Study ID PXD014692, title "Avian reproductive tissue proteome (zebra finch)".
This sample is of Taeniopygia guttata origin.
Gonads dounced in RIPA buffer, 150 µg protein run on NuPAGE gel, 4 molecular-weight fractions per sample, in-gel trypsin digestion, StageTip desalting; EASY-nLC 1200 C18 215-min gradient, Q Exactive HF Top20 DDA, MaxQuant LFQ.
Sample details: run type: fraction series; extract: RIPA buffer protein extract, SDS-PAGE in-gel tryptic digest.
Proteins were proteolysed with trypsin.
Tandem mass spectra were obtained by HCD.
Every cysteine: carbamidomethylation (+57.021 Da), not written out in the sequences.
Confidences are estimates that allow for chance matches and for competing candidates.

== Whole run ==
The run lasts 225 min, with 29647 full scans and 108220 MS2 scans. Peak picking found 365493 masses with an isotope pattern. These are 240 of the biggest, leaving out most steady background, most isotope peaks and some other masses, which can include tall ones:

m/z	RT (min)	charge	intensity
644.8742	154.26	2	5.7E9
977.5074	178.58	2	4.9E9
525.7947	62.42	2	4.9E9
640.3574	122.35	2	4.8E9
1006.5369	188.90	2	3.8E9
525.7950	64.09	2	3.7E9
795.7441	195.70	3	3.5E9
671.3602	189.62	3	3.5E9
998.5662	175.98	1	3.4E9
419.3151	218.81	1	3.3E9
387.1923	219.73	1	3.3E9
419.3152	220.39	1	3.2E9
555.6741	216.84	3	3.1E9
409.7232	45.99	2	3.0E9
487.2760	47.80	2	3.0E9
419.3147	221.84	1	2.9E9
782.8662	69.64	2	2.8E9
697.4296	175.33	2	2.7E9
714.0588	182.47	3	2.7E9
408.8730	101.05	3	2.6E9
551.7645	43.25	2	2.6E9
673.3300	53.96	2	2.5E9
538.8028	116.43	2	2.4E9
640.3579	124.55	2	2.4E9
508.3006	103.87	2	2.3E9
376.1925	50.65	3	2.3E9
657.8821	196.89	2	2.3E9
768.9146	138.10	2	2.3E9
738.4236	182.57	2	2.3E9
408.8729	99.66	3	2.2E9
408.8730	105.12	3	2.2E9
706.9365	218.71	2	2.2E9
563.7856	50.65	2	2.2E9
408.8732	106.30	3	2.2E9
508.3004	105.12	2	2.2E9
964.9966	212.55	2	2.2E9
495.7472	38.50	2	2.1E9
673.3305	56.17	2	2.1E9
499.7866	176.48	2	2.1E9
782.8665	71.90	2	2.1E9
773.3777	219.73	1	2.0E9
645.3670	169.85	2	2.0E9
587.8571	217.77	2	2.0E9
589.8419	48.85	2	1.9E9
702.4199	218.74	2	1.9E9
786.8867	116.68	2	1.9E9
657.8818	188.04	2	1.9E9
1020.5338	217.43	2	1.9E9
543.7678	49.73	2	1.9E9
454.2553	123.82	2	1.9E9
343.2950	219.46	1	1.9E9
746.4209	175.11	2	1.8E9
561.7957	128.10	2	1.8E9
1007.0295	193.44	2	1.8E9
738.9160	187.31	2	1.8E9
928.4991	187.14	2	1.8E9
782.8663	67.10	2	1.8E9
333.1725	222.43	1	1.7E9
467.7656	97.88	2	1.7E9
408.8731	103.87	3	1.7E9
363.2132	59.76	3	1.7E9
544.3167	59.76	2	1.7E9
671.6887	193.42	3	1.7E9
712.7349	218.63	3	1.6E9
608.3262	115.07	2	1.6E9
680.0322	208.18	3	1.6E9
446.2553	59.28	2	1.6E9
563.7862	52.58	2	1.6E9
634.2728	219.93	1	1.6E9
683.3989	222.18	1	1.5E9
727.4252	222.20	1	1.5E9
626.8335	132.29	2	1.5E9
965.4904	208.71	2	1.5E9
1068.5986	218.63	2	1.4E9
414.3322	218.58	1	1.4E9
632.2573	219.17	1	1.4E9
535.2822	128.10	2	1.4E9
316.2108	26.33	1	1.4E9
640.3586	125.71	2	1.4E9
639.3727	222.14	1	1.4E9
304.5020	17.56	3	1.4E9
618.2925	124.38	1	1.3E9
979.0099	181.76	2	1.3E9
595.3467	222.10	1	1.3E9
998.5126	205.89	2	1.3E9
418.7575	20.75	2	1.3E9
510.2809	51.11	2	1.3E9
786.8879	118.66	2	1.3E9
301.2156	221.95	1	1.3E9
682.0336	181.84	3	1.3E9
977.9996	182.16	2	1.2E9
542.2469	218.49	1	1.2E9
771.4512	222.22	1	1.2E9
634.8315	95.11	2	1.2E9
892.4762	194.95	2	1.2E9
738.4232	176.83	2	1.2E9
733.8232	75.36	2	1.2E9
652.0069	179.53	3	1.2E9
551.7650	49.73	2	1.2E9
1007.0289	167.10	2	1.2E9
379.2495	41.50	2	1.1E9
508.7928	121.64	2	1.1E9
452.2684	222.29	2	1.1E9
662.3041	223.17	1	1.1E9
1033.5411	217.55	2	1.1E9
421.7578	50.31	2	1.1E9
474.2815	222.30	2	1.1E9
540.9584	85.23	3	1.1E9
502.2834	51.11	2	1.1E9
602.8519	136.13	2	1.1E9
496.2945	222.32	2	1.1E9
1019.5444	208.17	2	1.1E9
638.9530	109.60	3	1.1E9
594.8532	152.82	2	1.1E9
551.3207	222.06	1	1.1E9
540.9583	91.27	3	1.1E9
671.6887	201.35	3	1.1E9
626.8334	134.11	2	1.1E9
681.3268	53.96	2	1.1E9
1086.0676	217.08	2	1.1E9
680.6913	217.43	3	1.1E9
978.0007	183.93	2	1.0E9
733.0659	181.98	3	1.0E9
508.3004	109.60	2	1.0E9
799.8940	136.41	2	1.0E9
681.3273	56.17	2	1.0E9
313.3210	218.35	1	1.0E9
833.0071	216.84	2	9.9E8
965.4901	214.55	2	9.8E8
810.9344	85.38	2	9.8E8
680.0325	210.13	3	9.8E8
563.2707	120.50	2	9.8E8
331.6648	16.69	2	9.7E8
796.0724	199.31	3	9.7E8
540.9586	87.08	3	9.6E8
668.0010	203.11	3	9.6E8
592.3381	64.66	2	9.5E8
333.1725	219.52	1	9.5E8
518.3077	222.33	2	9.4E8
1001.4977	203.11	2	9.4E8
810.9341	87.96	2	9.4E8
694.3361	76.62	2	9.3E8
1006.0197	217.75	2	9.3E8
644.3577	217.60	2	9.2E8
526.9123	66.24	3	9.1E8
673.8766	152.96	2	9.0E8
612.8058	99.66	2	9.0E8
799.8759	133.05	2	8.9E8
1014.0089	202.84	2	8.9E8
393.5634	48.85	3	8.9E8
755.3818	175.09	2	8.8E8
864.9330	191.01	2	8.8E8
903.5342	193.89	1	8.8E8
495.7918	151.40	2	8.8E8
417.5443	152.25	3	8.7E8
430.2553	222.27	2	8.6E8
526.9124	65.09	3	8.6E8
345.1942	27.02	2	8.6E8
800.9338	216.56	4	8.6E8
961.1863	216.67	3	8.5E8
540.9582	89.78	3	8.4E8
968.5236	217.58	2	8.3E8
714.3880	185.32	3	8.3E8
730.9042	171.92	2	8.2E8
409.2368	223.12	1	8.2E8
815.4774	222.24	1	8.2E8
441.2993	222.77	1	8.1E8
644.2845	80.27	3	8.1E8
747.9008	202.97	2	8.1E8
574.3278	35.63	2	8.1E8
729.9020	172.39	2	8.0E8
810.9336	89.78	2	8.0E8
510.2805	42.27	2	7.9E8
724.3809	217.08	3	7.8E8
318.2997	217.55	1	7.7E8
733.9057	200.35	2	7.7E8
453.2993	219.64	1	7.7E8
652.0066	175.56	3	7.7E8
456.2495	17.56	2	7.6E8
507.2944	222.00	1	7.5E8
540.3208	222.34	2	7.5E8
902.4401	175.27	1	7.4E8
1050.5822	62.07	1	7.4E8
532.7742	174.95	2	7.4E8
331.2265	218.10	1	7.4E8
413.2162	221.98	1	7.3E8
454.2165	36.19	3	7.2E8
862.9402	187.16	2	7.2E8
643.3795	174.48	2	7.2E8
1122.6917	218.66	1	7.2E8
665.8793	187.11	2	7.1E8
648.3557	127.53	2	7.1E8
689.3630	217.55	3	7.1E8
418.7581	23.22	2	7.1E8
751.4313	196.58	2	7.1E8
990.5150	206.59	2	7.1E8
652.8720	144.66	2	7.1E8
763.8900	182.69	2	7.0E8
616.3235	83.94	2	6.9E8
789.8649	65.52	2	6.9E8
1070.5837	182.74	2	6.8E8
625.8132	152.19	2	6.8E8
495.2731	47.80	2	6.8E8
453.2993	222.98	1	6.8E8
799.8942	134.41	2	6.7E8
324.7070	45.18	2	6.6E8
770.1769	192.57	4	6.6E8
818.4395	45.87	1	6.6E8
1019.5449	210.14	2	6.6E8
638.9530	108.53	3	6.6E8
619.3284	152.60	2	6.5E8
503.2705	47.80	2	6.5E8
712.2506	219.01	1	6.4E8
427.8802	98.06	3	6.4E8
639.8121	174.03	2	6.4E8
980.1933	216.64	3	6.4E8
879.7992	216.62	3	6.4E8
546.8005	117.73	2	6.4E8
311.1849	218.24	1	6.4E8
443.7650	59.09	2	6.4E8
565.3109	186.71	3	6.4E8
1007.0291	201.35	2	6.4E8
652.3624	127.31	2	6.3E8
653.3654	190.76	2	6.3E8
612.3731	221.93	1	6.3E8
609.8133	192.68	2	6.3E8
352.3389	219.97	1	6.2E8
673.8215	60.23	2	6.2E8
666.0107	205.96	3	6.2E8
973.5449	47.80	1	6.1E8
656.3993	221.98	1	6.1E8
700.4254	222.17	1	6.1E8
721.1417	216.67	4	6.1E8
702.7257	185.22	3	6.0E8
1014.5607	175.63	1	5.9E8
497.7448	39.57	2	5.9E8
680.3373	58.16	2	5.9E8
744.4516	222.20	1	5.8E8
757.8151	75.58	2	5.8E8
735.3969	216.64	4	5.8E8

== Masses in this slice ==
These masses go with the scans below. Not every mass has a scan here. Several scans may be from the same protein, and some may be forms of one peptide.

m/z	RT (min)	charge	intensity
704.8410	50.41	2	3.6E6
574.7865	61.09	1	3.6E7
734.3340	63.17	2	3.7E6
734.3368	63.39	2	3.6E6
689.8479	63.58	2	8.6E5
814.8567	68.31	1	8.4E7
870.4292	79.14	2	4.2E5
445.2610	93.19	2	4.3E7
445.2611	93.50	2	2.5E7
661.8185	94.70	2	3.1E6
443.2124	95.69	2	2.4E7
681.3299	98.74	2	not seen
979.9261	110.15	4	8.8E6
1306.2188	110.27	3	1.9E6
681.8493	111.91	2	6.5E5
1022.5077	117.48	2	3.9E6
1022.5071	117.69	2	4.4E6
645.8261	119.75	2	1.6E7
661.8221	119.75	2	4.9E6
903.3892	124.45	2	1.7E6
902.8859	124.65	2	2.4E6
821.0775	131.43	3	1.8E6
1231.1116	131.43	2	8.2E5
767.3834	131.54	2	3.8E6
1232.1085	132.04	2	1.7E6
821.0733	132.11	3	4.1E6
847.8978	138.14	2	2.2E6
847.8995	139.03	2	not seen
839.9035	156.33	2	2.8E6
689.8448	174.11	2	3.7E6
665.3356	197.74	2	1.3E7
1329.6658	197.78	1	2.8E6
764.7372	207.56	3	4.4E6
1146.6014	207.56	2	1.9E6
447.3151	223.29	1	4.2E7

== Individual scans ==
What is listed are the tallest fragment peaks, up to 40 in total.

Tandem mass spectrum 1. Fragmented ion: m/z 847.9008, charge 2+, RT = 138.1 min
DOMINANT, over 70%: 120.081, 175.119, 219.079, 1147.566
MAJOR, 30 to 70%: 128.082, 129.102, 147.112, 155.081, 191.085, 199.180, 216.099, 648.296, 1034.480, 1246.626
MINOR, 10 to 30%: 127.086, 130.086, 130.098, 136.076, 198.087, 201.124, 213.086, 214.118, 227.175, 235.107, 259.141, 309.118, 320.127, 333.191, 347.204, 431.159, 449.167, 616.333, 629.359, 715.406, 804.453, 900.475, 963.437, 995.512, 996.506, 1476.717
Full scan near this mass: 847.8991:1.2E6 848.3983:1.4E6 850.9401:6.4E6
Candidate: M[+15.9949]ATEVLADSLGEEWK
How sure: very high, 99%
Source protein: 40S ribosomal protein S6 (RPS6, A0A674GS41)
Ion assignments:
y1-H2O	129.102
y1-NH3	130.086
y1	147.112
b2-CH4SO	155.081
a2	191.085
internal SL	201.124
b2	219.079
b3	320.127
y2	333.191
b4-H2O	431.159
b4	449.167
y5	648.296
y8	963.437
y9	1034.480
y10	1147.566
y11	1246.626
y13	1476.717

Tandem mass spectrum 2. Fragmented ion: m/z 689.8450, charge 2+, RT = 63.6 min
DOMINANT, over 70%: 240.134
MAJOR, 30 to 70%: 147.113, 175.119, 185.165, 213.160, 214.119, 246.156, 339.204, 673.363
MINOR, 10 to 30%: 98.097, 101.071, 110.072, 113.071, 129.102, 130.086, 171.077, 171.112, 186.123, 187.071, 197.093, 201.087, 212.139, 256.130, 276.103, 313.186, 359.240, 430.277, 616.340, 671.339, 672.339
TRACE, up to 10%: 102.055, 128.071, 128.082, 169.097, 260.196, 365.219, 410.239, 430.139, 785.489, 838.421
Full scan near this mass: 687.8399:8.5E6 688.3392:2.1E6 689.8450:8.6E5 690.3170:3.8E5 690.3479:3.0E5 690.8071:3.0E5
Candidate: QGNM[+15.9949]M[+15.9949]AALQAALK
How sure: high, 90%
Source protein: Actin-related protein 2/3 complex subunit 5 (ARPC5, H0Z0A8)
Ion assignments:
a1	101.071
y1-H2O	129.102
y1-NH3	130.086
y1	147.113
y2	260.196
b4-NH3	430.139
y8	785.489

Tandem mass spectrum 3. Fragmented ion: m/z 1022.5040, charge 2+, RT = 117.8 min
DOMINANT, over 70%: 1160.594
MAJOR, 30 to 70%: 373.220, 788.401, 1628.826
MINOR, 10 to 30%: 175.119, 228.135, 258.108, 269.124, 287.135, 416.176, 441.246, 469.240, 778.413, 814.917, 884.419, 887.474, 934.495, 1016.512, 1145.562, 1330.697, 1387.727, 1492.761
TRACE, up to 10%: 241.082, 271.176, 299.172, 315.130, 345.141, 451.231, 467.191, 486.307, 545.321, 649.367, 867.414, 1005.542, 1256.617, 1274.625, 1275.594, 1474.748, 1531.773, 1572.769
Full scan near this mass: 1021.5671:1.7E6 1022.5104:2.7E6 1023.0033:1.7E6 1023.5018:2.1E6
Candidate: ASQEPGSGGLPEGVEYIPTR
How sure: very high, 99%
Source protein: Uncharacterized protein (H0Z3X3)
Ion assignments:
y1	175.119
internal GGL	228.135
internal QE	258.108
b3-H2O	269.124
b3	287.135
internal SQE	345.141
y3	373.220
b4	416.176
internal PGSGGL	469.240
y4	486.307
y5	649.367
y6	778.413
y16 2+	814.917
b10	884.419
y8	934.495
y10	1160.594
y12	1330.697
y13	1387.727
y14	1474.748
y15	1531.773
y16	1628.826

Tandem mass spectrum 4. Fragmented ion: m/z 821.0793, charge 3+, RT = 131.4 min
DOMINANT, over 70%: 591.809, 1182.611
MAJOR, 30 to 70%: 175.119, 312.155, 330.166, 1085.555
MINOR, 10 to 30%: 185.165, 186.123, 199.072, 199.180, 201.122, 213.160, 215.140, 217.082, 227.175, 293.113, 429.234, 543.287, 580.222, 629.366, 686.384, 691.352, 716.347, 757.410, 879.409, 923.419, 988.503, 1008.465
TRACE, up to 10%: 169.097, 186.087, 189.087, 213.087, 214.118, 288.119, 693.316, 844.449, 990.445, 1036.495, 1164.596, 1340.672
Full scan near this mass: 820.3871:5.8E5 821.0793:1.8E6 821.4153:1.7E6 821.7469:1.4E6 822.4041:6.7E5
Candidate: DTLVTGEYEISAPPGSSAGPSANLK
How sure: very high, 99%
Source protein: Transmembrane p24 trafficking protein 10 (TMED10, A0A674H1Q3)
Ion assignments:
internal AP	169.097
internal LV-CO	185.165
internal AN	186.087
a2	189.087
b2-H2O	199.072
internal VT	201.122
internal LV	213.160
internal TL	215.140
b2	217.082
internal TGE	288.119
internal EY	293.113
b3-H2O	312.155
b3	330.166
b4	429.234
y12 2+	543.287
y13 2+	591.809
y6	629.366
y7	686.384
b7	716.347
y8	757.410
y9	844.449
b8	879.409
y11	988.503
b9-H2O	990.445
y12	1085.555
y13-H2O	1164.596
y13	1182.611
y15	1340.672

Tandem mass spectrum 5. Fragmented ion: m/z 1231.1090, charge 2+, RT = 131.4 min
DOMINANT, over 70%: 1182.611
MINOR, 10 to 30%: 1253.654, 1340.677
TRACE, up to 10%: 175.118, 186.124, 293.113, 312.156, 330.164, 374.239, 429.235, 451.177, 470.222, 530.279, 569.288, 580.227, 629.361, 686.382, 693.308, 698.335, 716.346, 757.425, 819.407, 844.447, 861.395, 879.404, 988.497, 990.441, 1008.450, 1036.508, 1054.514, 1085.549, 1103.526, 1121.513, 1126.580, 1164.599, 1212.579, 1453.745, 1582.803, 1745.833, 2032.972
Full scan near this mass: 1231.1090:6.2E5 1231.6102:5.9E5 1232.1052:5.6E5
The same neutral mass as scan 4, at another charge and at about the same time. Recurring here: scan 4's y6, y7, y8, y9, y11, y12, y13 and y15.
Candidate: DTLVTGEYEISAPPGSSAGPSANLK
How sure: very high, 99%
Source protein: Transmembrane p24 trafficking protein 10 (TMED10, A0A674H1Q3)
Ion assignments:
internal EY	293.113
b3-H2O	312.156
b3	330.164
y3	374.239
b4	429.235
b5	530.279
b6-H2O	569.288
y6	629.361
y7	686.382
b7-H2O	698.335
b7	716.346
y8	757.425
y9	844.447
b8-H2O	861.395
b8	879.404
y11	988.497
b9-H2O	990.441
b9	1008.450
y12	1085.549
b10-H2O	1103.526
y13-H2O	1164.599
y13	1182.611
y14	1253.654
y15	1340.677
y16	1453.745
y17	1582.803
y21	2032.972

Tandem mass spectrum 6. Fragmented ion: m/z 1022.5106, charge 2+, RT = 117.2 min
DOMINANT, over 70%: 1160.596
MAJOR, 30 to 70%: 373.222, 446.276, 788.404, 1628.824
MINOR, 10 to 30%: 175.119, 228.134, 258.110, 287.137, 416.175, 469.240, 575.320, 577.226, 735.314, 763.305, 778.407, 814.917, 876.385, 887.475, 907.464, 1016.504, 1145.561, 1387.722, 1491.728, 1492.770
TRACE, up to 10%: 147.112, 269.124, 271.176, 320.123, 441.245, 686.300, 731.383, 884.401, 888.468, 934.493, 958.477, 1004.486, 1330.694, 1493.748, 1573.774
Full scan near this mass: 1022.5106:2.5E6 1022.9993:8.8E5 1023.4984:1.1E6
The same precursor as scan 3. Shared peaks include scan 3's y3, y6, y8, y10, y12, y13, y16 and y16 2+.
Candidate: ASQEPGSGGLPEGVEYIPTR
How sure: high, 90%
Source protein: Uncharacterized protein (H0Z3X3)
Ion assignments:
y1	175.119
internal GGL	228.134
internal QE	258.110
b3-H2O	269.124
b3	287.137
y3	373.222
b4	416.175
internal PGSGGL	469.240
y6	778.407
y16 2+	814.917
b10	884.401
y8	934.493
y10	1160.596
y12	1330.694
y13	1387.722
y16	1628.824

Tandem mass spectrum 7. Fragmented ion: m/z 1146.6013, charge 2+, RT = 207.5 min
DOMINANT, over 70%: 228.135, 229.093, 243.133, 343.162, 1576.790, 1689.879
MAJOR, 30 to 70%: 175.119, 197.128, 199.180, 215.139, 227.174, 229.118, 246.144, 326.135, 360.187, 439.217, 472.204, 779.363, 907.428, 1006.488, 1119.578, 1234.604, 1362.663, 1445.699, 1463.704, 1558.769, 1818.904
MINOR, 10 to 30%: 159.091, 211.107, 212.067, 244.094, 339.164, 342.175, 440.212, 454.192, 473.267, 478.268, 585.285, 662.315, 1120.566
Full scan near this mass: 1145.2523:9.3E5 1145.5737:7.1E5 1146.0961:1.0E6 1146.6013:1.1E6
Candidate: EENVGIHQVLDQTLLELNNL with an M+1 precursor
How sure: very high, 99%
Source protein: Putative tropomyosin 4 variant 1 (B5FZA2)
Ion assignments:
internal TL-H2O	197.128
internal LL-CO	199.180
internal TL	215.139
internal LL	227.174
y2-H2O	228.135
internal NN	229.093
y2-NH3	229.118
internal LE	243.133
internal EN	244.094
y2	246.144
y3-H2O	342.175
y3-NH3	343.162
y3	360.187
b4-H2O	454.192
b4	472.204
y4	473.267
y5-NH3	585.285
b7	779.363
b8	907.428
b9	1006.488
b10	1119.578
b11	1234.604
b12	1362.663
b13-H2O	1445.699
b13	1463.704
b14-H2O	1558.769
b14	1576.790
b15	1689.879
b16	1818.904

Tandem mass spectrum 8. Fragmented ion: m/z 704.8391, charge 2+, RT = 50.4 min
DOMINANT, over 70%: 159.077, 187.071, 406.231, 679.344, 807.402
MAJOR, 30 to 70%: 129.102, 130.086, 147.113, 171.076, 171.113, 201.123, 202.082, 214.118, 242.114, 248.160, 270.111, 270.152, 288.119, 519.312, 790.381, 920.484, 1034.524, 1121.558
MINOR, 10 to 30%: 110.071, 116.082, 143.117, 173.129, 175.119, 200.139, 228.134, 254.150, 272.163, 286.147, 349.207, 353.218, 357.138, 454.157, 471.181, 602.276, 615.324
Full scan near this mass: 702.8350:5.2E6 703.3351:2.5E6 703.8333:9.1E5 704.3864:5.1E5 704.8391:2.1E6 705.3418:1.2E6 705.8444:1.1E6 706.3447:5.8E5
Candidate: DATSNIQCLGTTK
How sure: very high, 99%
Source protein: Putative stem cell antigen 2 variant 2 (B5FYB6)
Ion assignments:
y1-H2O	129.102
y1-NH3	130.086
internal LG-CO	143.117
y1	147.113
a2	159.077
internal LG	171.113
b2	187.071
internal NI-CO	200.139
internal SN	202.082
internal NI	228.134
y2	248.160
b3-H2O	270.111
b3	288.119
y3	349.207
b4-H2O	357.138
y4	406.231
b5-H2O	471.181
y5	519.312
b6	602.276
y6	679.344
y7-NH3	790.381
y7	807.402
y8	920.484
y9	1034.524
y10	1121.558

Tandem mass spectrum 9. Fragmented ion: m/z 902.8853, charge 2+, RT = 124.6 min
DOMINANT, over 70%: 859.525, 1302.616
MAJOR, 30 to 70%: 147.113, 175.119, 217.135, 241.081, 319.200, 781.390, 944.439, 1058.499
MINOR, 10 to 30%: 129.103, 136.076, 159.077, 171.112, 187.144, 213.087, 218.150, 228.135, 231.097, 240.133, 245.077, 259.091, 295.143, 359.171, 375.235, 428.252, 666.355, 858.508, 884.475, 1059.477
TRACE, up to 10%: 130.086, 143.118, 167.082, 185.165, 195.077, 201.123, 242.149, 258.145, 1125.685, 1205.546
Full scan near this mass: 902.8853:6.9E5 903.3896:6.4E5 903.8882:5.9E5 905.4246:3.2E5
Candidate: EEEDPFNYDYQSLR
How sure: very high, 99%
Source protein: FXYD domain-containing ion transport regulator (FXYD6, A0A674GQS6)
Ion assignments:
immonium Y	136.076
y1	175.119
internal SL	201.123
internal DP	213.087
a2	231.097
b2-H2O	241.081
internal ED	245.077
b2	259.091
internal PFN	359.171
y3	375.235
y5	666.355
y6	781.390
y7	944.439
y8	1058.499
y9	1205.546
y10	1302.616

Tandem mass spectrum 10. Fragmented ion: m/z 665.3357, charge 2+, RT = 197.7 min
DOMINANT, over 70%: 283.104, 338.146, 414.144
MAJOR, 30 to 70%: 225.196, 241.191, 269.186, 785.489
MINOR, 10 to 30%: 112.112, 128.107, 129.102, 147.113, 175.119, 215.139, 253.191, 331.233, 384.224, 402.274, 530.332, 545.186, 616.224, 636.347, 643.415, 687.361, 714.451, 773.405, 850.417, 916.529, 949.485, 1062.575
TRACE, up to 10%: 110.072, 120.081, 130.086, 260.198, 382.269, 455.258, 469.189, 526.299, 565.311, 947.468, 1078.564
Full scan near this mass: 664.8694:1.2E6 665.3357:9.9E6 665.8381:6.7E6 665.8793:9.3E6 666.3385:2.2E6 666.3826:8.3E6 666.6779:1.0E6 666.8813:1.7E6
Against scan 2, the neutral mass is about 49.02 Da lighter. Shared peaks include that scan's y1, y2 and y8.
Candidate: [-17.0265]-QGNMMAALQAALK
How sure: very high, 99%
Source protein: Actin-related protein 2/3 complex subunit 5 (ARPC5, H0Z0A8)
Ion assignments:
y1-H2O	129.102
y1-NH3	130.086
y1	147.113
y2	260.198
b3	283.104
y3	331.233
internal AALQ	384.224
y4	402.274
b4	414.144
y5	530.332
b5	545.186
b6	616.224
y6	643.415
y7	714.451
y8	785.489
y9	916.529

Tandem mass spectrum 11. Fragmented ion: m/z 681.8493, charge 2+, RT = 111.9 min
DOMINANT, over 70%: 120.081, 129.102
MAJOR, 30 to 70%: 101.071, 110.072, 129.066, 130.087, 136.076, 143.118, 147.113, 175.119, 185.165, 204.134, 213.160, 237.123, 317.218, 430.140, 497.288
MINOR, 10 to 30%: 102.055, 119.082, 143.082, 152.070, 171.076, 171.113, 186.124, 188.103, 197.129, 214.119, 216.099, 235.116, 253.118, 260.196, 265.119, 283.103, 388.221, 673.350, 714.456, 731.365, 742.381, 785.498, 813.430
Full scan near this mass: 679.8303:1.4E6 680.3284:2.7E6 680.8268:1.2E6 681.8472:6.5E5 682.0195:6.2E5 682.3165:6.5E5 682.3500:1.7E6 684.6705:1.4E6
Relative to scan 2, this peptide measures about 15.99 Da lighter. Recurring here: scan 2's y1, y2 and y8.
Candidate: QGNM[+15.9949]MAALQAALK
How sure: high, 85%
Source protein: Actin-related protein 2/3 complex subunit 5 (ARPC5, H0Z0A8)
Ion assignments:
a1	101.071
y1-H2O	129.102
y1-NH3	130.087
y1	147.113
y2	260.196
b3-NH3	283.103
b4-NH3	430.140
y7	714.456
y8	785.498

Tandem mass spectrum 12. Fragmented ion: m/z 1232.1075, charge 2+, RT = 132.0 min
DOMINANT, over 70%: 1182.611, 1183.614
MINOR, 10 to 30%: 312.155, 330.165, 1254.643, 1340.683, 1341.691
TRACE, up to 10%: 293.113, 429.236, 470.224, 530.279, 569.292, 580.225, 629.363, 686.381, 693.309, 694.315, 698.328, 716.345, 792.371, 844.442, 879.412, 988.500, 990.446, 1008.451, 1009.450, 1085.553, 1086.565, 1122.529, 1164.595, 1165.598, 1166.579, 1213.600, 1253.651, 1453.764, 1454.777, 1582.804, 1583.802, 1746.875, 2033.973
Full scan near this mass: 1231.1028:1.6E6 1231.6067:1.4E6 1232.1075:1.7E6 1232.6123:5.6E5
Candidate: DTLVTGEYEISAPPGSSAGPSANLK with an M+2 precursor
How sure: very high, 99%
Source protein: Transmembrane p24 trafficking protein 10 (TMED10, A0A674H1Q3)
Ion assignments:
internal EY	293.113
b3-H2O	312.155
b3	330.165
b4	429.236
b5	530.279
b6-H2O	569.292
y6	629.363
y7	686.381
b7-H2O	698.328
b7	716.345
y9	844.442
b8	879.412
y11	988.500
b9-H2O	990.446
b9	1008.451
b9 M+1	1009.450
y12	1085.553
y12 M+1	1086.565
y13-H2O	1164.595
y13-NH3	1165.598
y13	1182.611
y13 M+1	1183.614
y14	1253.651
y15	1340.683
y15 M+1	1341.691
y16	1453.764
y16 M+1	1454.777
y17	1582.804
y17 M+1	1583.802

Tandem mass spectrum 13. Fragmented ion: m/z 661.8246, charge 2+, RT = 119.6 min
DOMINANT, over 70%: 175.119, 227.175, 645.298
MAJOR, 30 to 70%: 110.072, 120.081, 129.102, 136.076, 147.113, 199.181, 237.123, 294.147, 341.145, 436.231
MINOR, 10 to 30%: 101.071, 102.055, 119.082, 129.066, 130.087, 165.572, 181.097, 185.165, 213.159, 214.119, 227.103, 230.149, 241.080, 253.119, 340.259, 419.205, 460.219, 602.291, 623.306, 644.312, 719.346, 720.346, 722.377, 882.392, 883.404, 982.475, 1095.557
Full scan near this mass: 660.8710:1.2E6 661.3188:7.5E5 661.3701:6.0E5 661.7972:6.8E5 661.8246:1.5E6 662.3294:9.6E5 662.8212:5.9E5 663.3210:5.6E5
Candidate: M[+15.9949]PDQLVTLDM[+15.9949]K
How sure: high, 90%
Source protein: Transmembrane p24 trafficking protein 10 (TMED10, A0A674H1Q3)
Ion assignments:
immonium Q	101.071
y1-H2O	129.102
y1-NH3	130.087
y1	147.113
b2-CH4SO	181.097
y2-CH4SO	230.149
y2	294.147
y5	623.306
y6	722.377

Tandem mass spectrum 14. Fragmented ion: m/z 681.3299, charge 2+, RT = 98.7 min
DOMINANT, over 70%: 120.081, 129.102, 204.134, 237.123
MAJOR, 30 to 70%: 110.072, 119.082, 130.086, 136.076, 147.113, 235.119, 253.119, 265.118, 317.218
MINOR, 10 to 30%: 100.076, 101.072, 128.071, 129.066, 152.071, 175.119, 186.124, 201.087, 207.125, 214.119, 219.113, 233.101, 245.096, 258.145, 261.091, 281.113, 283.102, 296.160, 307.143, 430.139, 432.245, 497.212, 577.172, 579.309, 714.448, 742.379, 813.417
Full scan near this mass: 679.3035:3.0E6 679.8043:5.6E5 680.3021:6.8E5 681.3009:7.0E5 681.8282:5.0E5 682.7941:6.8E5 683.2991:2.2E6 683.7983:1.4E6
Compared with scan 10, this peptide measures about 31.99 Da heavier. The peaks in common include that scan's b3, y1 and y7. Shifted by that mass: that scan's b5 to 577.172.
Candidate: [-17.0265]-QGNM[+15.9949]M[+15.9949]AALQAALK
How sure: high, 90%
Source protein: Actin-related protein 2/3 complex subunit 5 (ARPC5, H0Z0A8)
Ion assignments:
immonium Q	101.072
y1-H2O	129.102
y1-NH3	130.086
y1	147.113
b3	283.102
b4	430.139
b5	577.172
y7	714.448

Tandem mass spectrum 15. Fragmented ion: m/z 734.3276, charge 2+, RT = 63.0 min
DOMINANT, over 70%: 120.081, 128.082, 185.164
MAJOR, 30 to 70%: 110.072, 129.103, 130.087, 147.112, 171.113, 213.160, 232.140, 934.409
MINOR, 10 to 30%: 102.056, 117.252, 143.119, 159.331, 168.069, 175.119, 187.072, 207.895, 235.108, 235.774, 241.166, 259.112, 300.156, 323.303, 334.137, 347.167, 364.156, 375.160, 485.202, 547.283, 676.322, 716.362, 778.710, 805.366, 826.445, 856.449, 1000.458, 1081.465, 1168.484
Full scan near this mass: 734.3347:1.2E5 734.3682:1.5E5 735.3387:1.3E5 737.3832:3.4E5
Candidate: IGESFEEETVDGR
How sure: high, 90%
Source protein: Cellular retinoic acid binding protein 1 (CRABP1, H0YYQ0)
Ion assignments:
immonium E	102.056
immonium F	120.081
a2	143.119
b2	171.113
y1	175.119
y2	232.140
b3	300.156
y3	347.167
y5	547.283
y6	676.322
y7	805.366
y8	934.409
y9	1081.465

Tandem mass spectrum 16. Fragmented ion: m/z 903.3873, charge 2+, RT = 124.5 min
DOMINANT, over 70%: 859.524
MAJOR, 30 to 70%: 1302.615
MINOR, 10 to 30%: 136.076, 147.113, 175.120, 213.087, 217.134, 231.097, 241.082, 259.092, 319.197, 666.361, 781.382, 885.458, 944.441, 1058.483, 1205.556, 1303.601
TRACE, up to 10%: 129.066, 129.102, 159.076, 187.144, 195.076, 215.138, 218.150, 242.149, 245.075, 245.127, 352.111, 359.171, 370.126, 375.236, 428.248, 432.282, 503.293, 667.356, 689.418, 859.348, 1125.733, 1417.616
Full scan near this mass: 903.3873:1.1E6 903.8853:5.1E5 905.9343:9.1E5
Candidate: EEEDPFNYDYQSLR with an M+1 precursor
How sure: very high, 99%
Source protein: FXYD domain-containing ion transport regulator (FXYD6, A0A674GQS6)
Ion assignments:
immonium Y	136.076
y1	175.120
internal DP	213.087
internal PF-CO	217.134
a2	231.097
b2-H2O	241.082
internal ED	245.075
internal PF	245.127
b2	259.092
internal PFN	359.171
b3-H2O	370.126
y3	375.236
y4	503.293
y5	666.361
y6	781.382
y7	944.441
y8	1058.483
y9	1205.556
y10	1302.615
y11	1417.616

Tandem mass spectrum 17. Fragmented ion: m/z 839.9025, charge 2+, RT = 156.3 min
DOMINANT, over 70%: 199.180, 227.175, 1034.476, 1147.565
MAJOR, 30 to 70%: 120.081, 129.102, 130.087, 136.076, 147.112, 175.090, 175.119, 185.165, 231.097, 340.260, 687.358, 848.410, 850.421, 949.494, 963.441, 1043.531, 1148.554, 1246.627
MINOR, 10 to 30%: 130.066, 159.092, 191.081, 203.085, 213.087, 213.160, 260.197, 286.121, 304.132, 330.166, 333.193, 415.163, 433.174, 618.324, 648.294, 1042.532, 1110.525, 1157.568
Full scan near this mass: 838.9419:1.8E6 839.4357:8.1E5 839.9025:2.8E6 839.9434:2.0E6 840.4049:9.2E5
Compared with scan 1, this peptide measures about 16.00 Da lighter. Shared peaks include scan 1's y1, y2, y5, y8, y9, y10 and y11. Shifted by that mass: that scan's b2 to 203.085, b3 to 304.132, b4 to 433.174.
Candidate: MATEVLADSLGEEWK
How sure: very high, 99%
Source protein: 40S ribosomal protein S6 (RPS6, A0A674GS41)
Ion assignments:
y1-H2O	129.102
y1-NH3	130.087
y1	147.112
immonium W	159.092
a2	175.090
internal VL-CO	185.165
b2	203.085
internal TE-H2O	213.087
internal VL	213.160
internal TE	231.097
b3-H2O	286.121
b3	304.132
internal TEV	330.166
y2	333.193
b4-H2O	415.163
b4	433.174
y5	648.294
y7	848.410
y8	963.441
y9	1034.476
y10	1147.565
y11	1246.627

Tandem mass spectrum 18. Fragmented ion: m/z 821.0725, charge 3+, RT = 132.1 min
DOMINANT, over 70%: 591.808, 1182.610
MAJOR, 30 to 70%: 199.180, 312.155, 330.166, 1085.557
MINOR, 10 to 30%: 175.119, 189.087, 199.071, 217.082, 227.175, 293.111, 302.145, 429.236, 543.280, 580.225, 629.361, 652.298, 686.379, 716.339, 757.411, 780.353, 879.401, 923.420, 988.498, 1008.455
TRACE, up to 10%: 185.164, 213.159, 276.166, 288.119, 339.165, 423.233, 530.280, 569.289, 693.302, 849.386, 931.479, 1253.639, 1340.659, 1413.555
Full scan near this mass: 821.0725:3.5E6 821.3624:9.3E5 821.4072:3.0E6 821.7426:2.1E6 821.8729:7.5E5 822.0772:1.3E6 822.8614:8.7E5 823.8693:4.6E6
Same neutral mass as scan 5, in a different charge state. The peaks in common include scan 5's y6, y7, y8, y11, y12, y13, y14 and y15.
Candidate: DTLVTGEYEISAPPGSSAGPSANLK
How sure: very high, 99%
Source protein: Transmembrane p24 trafficking protein 10 (TMED10, A0A674H1Q3)
Ion assignments:
internal LV-CO	185.164
a2	189.087
b2-H2O	199.071
internal LV	213.159
b2	217.082
internal TGE	288.119
internal EY	293.111
b3-H2O	312.155
b3	330.166
internal PPGS	339.165
b4	429.236
b5	530.280
y12 2+	543.280
b6-H2O	569.289
y13 2+	591.808
y6	629.361
y7	686.379
b7	716.339
y8	757.411
b8	879.401
y10	931.479
y11	988.498
b9	1008.455
y12	1085.557
y13	1182.610
y14	1253.639
y15	1340.659

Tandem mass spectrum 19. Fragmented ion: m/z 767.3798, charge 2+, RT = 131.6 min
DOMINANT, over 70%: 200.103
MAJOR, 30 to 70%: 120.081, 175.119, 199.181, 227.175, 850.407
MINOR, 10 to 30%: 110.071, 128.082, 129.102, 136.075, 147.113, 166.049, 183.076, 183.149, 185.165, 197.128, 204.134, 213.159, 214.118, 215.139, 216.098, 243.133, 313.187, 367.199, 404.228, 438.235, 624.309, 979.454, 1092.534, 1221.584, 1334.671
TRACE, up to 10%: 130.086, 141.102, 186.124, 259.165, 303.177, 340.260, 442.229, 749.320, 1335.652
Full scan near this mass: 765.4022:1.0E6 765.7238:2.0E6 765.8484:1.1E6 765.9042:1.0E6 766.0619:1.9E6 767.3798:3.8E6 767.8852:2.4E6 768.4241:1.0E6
Candidate: AQLEIEPEWAYGK
How sure: very high, 99%
Source protein: peptidylprolyl isomerase (FKBP3, H0ZSN0)
Ion assignments:
y1-H2O	129.102
y1-NH3	130.086
immonium Y	136.075
y1	147.113
b2-NH3	183.076
y2-H2O	186.124
b2	200.103
y2	204.134
internal LE-CO	215.139
internal LE	243.133
b3	313.187
y3	367.199
y4	438.235
b4	442.229
y5	624.309
y7	850.407
y8	979.454
y9	1092.534
y10	1221.584
y11	1334.671

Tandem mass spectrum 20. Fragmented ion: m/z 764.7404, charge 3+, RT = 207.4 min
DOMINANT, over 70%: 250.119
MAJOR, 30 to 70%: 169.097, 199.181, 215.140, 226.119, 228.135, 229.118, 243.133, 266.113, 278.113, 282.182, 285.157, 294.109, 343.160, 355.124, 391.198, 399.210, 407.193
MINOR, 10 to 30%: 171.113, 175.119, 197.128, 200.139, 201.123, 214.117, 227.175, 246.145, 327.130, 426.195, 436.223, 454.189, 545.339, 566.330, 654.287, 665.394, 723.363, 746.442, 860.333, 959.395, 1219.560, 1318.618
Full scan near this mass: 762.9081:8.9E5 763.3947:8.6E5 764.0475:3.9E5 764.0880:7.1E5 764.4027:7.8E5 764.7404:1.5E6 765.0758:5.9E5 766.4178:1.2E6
Candidate: EENVGIHQVLDQTLLELNNL with an M+1 precursor
How sure: low, 55%
Source protein: Putative tropomyosin 4 variant 1 (B5FZA2), if the peptide is right
Ion assignments:
y2-H2O	228.135
y2-NH3	229.118
y2	246.145
y3-NH3	343.160
b3-H2O	355.124
b4-H2O	454.189
b13-H2O 2+	723.363

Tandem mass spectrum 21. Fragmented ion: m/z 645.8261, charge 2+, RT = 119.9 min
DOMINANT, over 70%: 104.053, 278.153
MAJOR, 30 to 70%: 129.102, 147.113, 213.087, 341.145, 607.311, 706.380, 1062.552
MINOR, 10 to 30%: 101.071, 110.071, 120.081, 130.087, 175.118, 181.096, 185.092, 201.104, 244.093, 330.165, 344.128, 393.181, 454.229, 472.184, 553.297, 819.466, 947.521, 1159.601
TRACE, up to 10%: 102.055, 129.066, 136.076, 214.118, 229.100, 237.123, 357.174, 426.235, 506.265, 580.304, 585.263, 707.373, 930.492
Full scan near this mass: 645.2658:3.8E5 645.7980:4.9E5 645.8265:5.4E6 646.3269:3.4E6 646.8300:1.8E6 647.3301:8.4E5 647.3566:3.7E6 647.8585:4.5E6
Candidate: MPDQLVTLDMK
How sure: very high, 99%
Source protein: Transmembrane p24 trafficking protein 10 (TMED10, A0A674H1Q3)
Ion assignments:
immonium Q	101.071
immonium M	104.053
y1-H2O	129.102
y1-NH3	130.087
y1	147.113
internal PD-CO	185.092
a2	201.104
internal PD	213.087
b2	229.100
internal DQ	244.093
y2	278.153
internal TLD	330.165
internal PDQ	341.145
b3	344.128
internal DQL	357.174
y3	393.181
internal PDQL	454.229
b4	472.184
y4	506.265
internal PDQLV	553.297
y10 2+	580.304
b5	585.263
y5	607.311
y6	706.380
y7	819.466
y8-NH3	930.492
y8	947.521
y9	1062.552
y10	1159.601

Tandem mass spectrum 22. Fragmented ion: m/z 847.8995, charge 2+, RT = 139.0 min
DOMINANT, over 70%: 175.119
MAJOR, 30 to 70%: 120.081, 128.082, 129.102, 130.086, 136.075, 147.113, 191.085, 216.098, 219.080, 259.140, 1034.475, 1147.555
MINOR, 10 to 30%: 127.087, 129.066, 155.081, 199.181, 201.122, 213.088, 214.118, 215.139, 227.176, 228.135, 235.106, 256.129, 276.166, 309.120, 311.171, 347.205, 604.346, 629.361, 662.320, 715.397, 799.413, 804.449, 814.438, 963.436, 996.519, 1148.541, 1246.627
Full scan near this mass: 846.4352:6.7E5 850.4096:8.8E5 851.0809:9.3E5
The same precursor as scan 1. The peaks in common include scan 1's b2, y1, y8, y9, y10 and y11.
Candidate: M[+15.9949]ATEVLADSLGEEWK
How sure: high, 90%
Source protein: 40S ribosomal protein S6 (RPS6, A0A674GS41)
Ion assignments:
y1-H2O	129.102
y1-NH3	130.086
y1	147.113
b2-CH4SO	155.081
a2	191.085
b2	219.080
b3-CH4SO	256.129
y8	963.436
y9	1034.475
y10	1147.555
y11	1246.627

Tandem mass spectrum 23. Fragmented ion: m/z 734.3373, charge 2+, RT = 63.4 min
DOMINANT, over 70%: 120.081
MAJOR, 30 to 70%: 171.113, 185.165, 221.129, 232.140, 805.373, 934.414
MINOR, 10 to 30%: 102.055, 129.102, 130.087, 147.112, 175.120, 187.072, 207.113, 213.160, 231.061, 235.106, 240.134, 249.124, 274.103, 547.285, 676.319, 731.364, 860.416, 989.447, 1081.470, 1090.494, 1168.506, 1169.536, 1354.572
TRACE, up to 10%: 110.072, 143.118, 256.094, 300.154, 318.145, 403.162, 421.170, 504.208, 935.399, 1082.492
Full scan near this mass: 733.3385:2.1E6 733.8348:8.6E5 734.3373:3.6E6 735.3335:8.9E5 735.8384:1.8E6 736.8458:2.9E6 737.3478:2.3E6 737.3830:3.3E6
Same precursor as scan 15 and at about the same time. Recurring here: that scan's b3, y1, y2, y5, y6, y7, y8 and y9.
Candidate: IGESFEEETVDGR
How sure: very high, 99%
Source protein: Cellular retinoic acid binding protein 1 (CRABP1, H0YYQ0)
Ion assignments:
immonium E	102.055
immonium F	120.081
a2	143.118
b2	171.113
y1	175.120
internal GE	187.072
internal SF-CO	207.113
y2	232.140
internal SF	235.106
internal GES-H2O	256.094
internal GES	274.103
b3	300.154
internal GESF	421.170
y5	547.285
y6	676.319
y7	805.373
y8	934.414
y9	1081.470
y10	1168.506
y12	1354.572

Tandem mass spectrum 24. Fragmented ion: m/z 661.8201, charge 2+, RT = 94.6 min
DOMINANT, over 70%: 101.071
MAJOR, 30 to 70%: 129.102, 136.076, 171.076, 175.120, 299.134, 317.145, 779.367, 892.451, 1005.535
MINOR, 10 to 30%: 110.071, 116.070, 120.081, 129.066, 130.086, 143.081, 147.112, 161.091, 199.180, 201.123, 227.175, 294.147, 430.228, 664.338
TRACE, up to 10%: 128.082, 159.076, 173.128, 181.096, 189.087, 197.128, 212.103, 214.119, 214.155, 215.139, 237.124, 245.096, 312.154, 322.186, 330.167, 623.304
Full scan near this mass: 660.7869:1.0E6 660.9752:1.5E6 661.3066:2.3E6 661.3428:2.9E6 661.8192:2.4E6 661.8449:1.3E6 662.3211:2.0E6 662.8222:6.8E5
The same precursor as scan 13, but 25 min earlier. The peaks in common include scan 13's y1, y2 and y5.
Candidate: M[+15.9949]PDQLVTLDM[+15.9949]K
How sure: high, 90%
Source protein: Transmembrane p24 trafficking protein 10 (TMED10, A0A674H1Q3)
Ion assignments:
immonium Q	101.071
y1-H2O	129.102
y1-NH3	130.086
y1	147.112
b2-CH4SO	181.096
b2	245.096
y2	294.147
y5 2+	312.154
y5	623.304
Probably mixed in: STQLIDNEVFR/2 at m/z 661.34, with y1 175.120, b2 189.087, b3 317.145, y2 322.186, b4 430.228, y5 664.338, y6 779.367, y7 892.451, y8 1005.535

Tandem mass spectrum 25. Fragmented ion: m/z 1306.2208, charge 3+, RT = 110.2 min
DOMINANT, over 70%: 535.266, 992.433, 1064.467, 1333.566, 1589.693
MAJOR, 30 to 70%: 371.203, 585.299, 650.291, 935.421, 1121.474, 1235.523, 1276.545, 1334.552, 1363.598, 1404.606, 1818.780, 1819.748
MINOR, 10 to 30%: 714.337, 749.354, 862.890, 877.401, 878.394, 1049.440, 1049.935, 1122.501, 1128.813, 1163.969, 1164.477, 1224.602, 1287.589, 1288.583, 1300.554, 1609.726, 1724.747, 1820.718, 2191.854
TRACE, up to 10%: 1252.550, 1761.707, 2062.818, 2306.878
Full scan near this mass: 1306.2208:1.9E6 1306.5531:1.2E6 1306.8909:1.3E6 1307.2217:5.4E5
Candidate: RVDVDEYDENKFVDEEDGGDGQAGPDEGEVDSCLR with an M+1 precursor
How sure: very high, 99%
Source protein: Actin-related protein 2/3 complex subunit 5 (ARPC5, H0Z0A8)
Ion assignments:
b3	371.203
y4	535.266
b5	585.299
y5	650.291
b6	714.337
y6	749.354
b14 2+	862.890
b7	877.401
y7	878.394
y8	935.421
b8	992.433
b17 2+	1049.440
b17 2+ M+1	1049.935
y9	1064.467
b9	1121.474
b20 2+	1163.969
b20 2+ M+1	1164.477
b10	1235.523
y11	1276.545
y12	1333.566
b11	1363.598
y13	1404.606
y15	1589.693
b13	1609.726
b14	1724.747
y17	1761.707
y18	1818.780
y20	2062.818
y21	2191.854
y22	2306.878

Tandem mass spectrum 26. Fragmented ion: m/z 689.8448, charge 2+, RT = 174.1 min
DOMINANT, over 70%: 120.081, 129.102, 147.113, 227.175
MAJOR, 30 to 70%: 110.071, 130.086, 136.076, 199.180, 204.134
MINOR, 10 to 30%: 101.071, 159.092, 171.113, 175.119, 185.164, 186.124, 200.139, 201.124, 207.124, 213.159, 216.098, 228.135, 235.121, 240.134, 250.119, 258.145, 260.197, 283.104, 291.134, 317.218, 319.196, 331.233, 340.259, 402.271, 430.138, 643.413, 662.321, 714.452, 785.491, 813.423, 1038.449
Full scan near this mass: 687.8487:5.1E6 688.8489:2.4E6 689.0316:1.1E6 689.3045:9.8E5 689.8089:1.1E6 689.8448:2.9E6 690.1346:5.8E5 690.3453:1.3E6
Same precursor as scan 2, but 111 min later. Recurring here: that scan's y1, y2 and y8.
Candidate: QGNM[+15.9949]M[+15.9949]AALQAALK
How sure: very high, 99%
Source protein: Actin-related protein 2/3 complex subunit 5 (ARPC5, H0Z0A8)
Ion assignments:
a1	101.071
y1-H2O	129.102
y1-NH3	130.086
y1	147.113
y2	260.197
b3-NH3	283.104
y3	331.233
y4	402.271
b4-NH3	430.138
y6	643.413
y7	714.452
y8	785.491

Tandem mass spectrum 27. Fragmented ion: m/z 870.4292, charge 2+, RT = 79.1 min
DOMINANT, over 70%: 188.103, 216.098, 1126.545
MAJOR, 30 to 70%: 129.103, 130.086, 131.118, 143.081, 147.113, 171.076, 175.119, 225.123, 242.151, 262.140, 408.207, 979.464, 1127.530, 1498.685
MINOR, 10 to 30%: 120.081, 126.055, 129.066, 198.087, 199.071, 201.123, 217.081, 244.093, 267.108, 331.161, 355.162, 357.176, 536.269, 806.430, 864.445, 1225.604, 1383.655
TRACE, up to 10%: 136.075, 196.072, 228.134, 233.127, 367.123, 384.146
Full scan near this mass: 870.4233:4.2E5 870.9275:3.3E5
Candidate: LQDGTVFDTNIQSSSK
How sure: very high, 99%
Source protein: peptidylprolyl isomerase (FKBP3, H0ZSN0)
Ion assignments:
immonium F	120.081
y1-H2O	129.103
y1-NH3	130.086
y1	147.113
b2-NH3	225.123
b2	242.151
b3	357.176
y4	408.207
y5	536.269
y8	864.445
y9	979.464
y10	1126.545
y11	1225.604
y13	1383.655
y14	1498.685

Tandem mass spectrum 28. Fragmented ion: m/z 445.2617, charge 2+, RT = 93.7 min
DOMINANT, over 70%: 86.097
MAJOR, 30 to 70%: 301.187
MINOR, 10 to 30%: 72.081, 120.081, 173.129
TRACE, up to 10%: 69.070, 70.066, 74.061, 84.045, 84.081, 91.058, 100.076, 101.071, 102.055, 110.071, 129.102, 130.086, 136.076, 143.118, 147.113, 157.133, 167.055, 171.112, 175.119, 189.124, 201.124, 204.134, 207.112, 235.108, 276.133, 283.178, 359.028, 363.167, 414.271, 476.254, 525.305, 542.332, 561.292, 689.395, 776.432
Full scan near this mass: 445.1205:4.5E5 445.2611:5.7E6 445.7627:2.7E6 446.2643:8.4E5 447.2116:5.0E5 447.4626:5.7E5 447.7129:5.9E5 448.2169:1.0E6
Candidate: ISFQLPGK
How sure: very high, 99%
Source protein: Transmembrane p24 trafficking protein 10 (TMED10, A0A674H1Q3)
Ion assignments:
immonium P	70.066
immonium Q-NH3	84.045
immonium K-NH3	84.081
immonium L/I	86.097
immonium Q	101.071
immonium F	120.081
y1-H2O	129.102
y1-NH3	130.086
y1	147.113
a2	173.129
b2	201.124
y2	204.134
internal SF-CO	207.112
internal SF	235.108
internal FQ	276.133
y3-H2O	283.178
y3	301.187
internal SFQ	363.167
y4	414.271
b4	476.254
y5-NH3	525.305
y5	542.332
y6	689.395
y7	776.432

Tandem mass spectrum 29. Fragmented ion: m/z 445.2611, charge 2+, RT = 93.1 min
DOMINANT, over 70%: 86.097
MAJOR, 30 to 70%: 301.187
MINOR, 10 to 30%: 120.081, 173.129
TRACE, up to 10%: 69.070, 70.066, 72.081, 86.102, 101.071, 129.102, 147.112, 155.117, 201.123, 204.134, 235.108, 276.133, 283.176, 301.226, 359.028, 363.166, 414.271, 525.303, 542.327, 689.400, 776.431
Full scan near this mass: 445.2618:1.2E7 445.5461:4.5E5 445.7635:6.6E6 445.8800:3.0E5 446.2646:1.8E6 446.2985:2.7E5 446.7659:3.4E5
The same precursor as scan 28. Shared peaks include that scan's b2, y1, y2, y3, y4, y5, y6 and y7.
Candidate: ISFQLPGK
How sure: very high, 99%
Source protein: Transmembrane p24 trafficking protein 10 (TMED10, A0A674H1Q3)
Ion assignments:
immonium P	70.066
immonium L/I	86.097
immonium Q	101.071
immonium F	120.081
y1-H2O	129.102
y1	147.112
a2	173.129
b2	201.123
y2	204.134
internal SF	235.108
internal FQ	276.133
y3-H2O	283.176
y3	301.187
internal SFQ	363.166
y4	414.271
y5-NH3	525.303
y5	542.327
y6	689.400
y7	776.431

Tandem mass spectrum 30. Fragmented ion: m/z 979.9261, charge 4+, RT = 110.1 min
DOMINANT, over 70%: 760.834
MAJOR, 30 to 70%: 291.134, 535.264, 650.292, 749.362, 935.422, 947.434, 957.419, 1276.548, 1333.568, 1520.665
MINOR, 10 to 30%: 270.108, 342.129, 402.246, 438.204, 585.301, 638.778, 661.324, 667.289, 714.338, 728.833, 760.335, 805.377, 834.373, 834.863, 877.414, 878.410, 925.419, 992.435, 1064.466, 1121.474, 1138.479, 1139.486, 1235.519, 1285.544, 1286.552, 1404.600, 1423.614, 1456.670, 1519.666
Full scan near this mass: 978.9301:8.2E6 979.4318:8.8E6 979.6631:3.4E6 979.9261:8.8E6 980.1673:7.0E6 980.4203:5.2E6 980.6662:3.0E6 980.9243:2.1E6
Candidate: RVDVDEYDENKFVDEEDGGDGQAGPDEGEVDSCLR with an M+1 precursor
How sure: high, 85%
Source protein: Actin-related protein 2/3 complex subunit 5 (ARPC5, H0Z0A8)
Ion assignments:
internal GPD	270.108
internal PDE	342.129
y4	535.264
b5	585.301
y11 2+	638.778
y5	650.292
y12 2+	667.289
b6	714.338
y6	749.362
b13 2+	805.377
b7	877.414
y7	878.410
y8	935.422
b8	992.435
y9	1064.466
b9	1121.474
b10	1235.519
y11	1276.548
y12	1333.568
y13	1404.600

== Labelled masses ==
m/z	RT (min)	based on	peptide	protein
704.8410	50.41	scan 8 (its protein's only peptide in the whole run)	DATSNIQCLGTTK	Putative stem cell antigen 2 variant 2 (B5FYB6) (rests on one peptide)
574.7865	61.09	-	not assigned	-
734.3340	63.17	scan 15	IGESFEEETVDGR	CRABP1
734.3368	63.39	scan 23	IGESFEEETVDGR	CRABP1
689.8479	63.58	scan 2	QGNM[+15.9949]M[+15.9949]AALQAALK	ARPC5
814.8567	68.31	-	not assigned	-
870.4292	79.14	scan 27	LQDGTVFDTNIQSSSK	FKBP3
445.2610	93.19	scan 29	ISFQLPGK	TMED10
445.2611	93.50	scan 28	ISFQLPGK	TMED10
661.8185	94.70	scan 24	M[+15.9949]PDQLVTLDM[+15.9949]K	TMED10
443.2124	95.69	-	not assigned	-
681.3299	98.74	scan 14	[-17.0265]-QGNM[+15.9949]M[+15.9949]AALQAALK	ARPC5
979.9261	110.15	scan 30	RVDVDEYDENKFVDEEDGGDGQAGPDEGEVDSCLR with an M+1 precursor	ARPC5
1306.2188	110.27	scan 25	RVDVDEYDENKFVDEEDGGDGQAGPDEGEVDSCLR with an M+1 precursor	ARPC5
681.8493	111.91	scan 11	QGNM[+15.9949]MAALQAALK	ARPC5
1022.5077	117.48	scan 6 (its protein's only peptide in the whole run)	ASQEPGSGGLPEGVEYIPTR	Uncharacterized protein (H0Z3X3) (rests on one peptide)
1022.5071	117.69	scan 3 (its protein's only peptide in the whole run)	ASQEPGSGGLPEGVEYIPTR	Uncharacterized protein (H0Z3X3) (rests on one peptide)
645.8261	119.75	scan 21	MPDQLVTLDMK	TMED10
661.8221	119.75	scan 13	M[+15.9949]PDQLVTLDM[+15.9949]K	TMED10
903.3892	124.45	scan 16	EEEDPFNYDYQSLR with an M+1 precursor	FXYD6
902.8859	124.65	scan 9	EEEDPFNYDYQSLR	FXYD6
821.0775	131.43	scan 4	DTLVTGEYEISAPPGSSAGPSANLK	TMED10
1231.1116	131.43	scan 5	DTLVTGEYEISAPPGSSAGPSANLK	TMED10
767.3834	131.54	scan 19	AQLEIEPEWAYGK	FKBP3
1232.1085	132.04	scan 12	DTLVTGEYEISAPPGSSAGPSANLK with an M+2 precursor	TMED10
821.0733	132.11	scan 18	DTLVTGEYEISAPPGSSAGPSANLK	TMED10
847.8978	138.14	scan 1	M[+15.9949]ATEVLADSLGEEWK	RPS6
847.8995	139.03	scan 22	M[+15.9949]ATEVLADSLGEEWK	RPS6
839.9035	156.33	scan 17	MATEVLADSLGEEWK	RPS6
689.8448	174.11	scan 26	QGNM[+15.9949]M[+15.9949]AALQAALK	ARPC5
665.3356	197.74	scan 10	[-17.0265]-QGNMMAALQAALK	ARPC5
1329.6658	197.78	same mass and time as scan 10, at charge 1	[-17.0265]-QGNMMAALQAALK	ARPC5
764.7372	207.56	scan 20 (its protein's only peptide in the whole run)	EENVGIHQVLDQTLLELNNL with an M+1 precursor (uncertain)	Putative tropomyosin 4 variant 1 (B5FZA2), if the peptide is right (rests on one peptide)
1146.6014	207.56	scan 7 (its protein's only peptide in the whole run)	EENVGIHQVLDQTLLELNNL with an M+1 precursor	Putative tropomyosin 4 variant 1 (B5FZA2) (rests on one peptide)
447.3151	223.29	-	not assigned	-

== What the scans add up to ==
- Scans 2, 10, 11, 14, 25, 26 and 30: 2 peptides of Actin-related protein 2/3 complex subunit 5 (ARPC5, H0Z0A8). These scans cover residues 13-60 of its 151 residues.
- Scans 4, 5, 12, 13, 18, 21, 24, 28 and 29: 3 peptides of Transmembrane p24 trafficking protein 10 (TMED10, A0A674H1Q3). These scans cover residues 33-40, 52-76 and 121-131 of its 223 residues.
- Scans 19 and 27: 2 peptides of peptidylprolyl isomerase (FKBP3, H0ZSN0). These scans cover residues 140-155 and 189-201 of its 225 residues.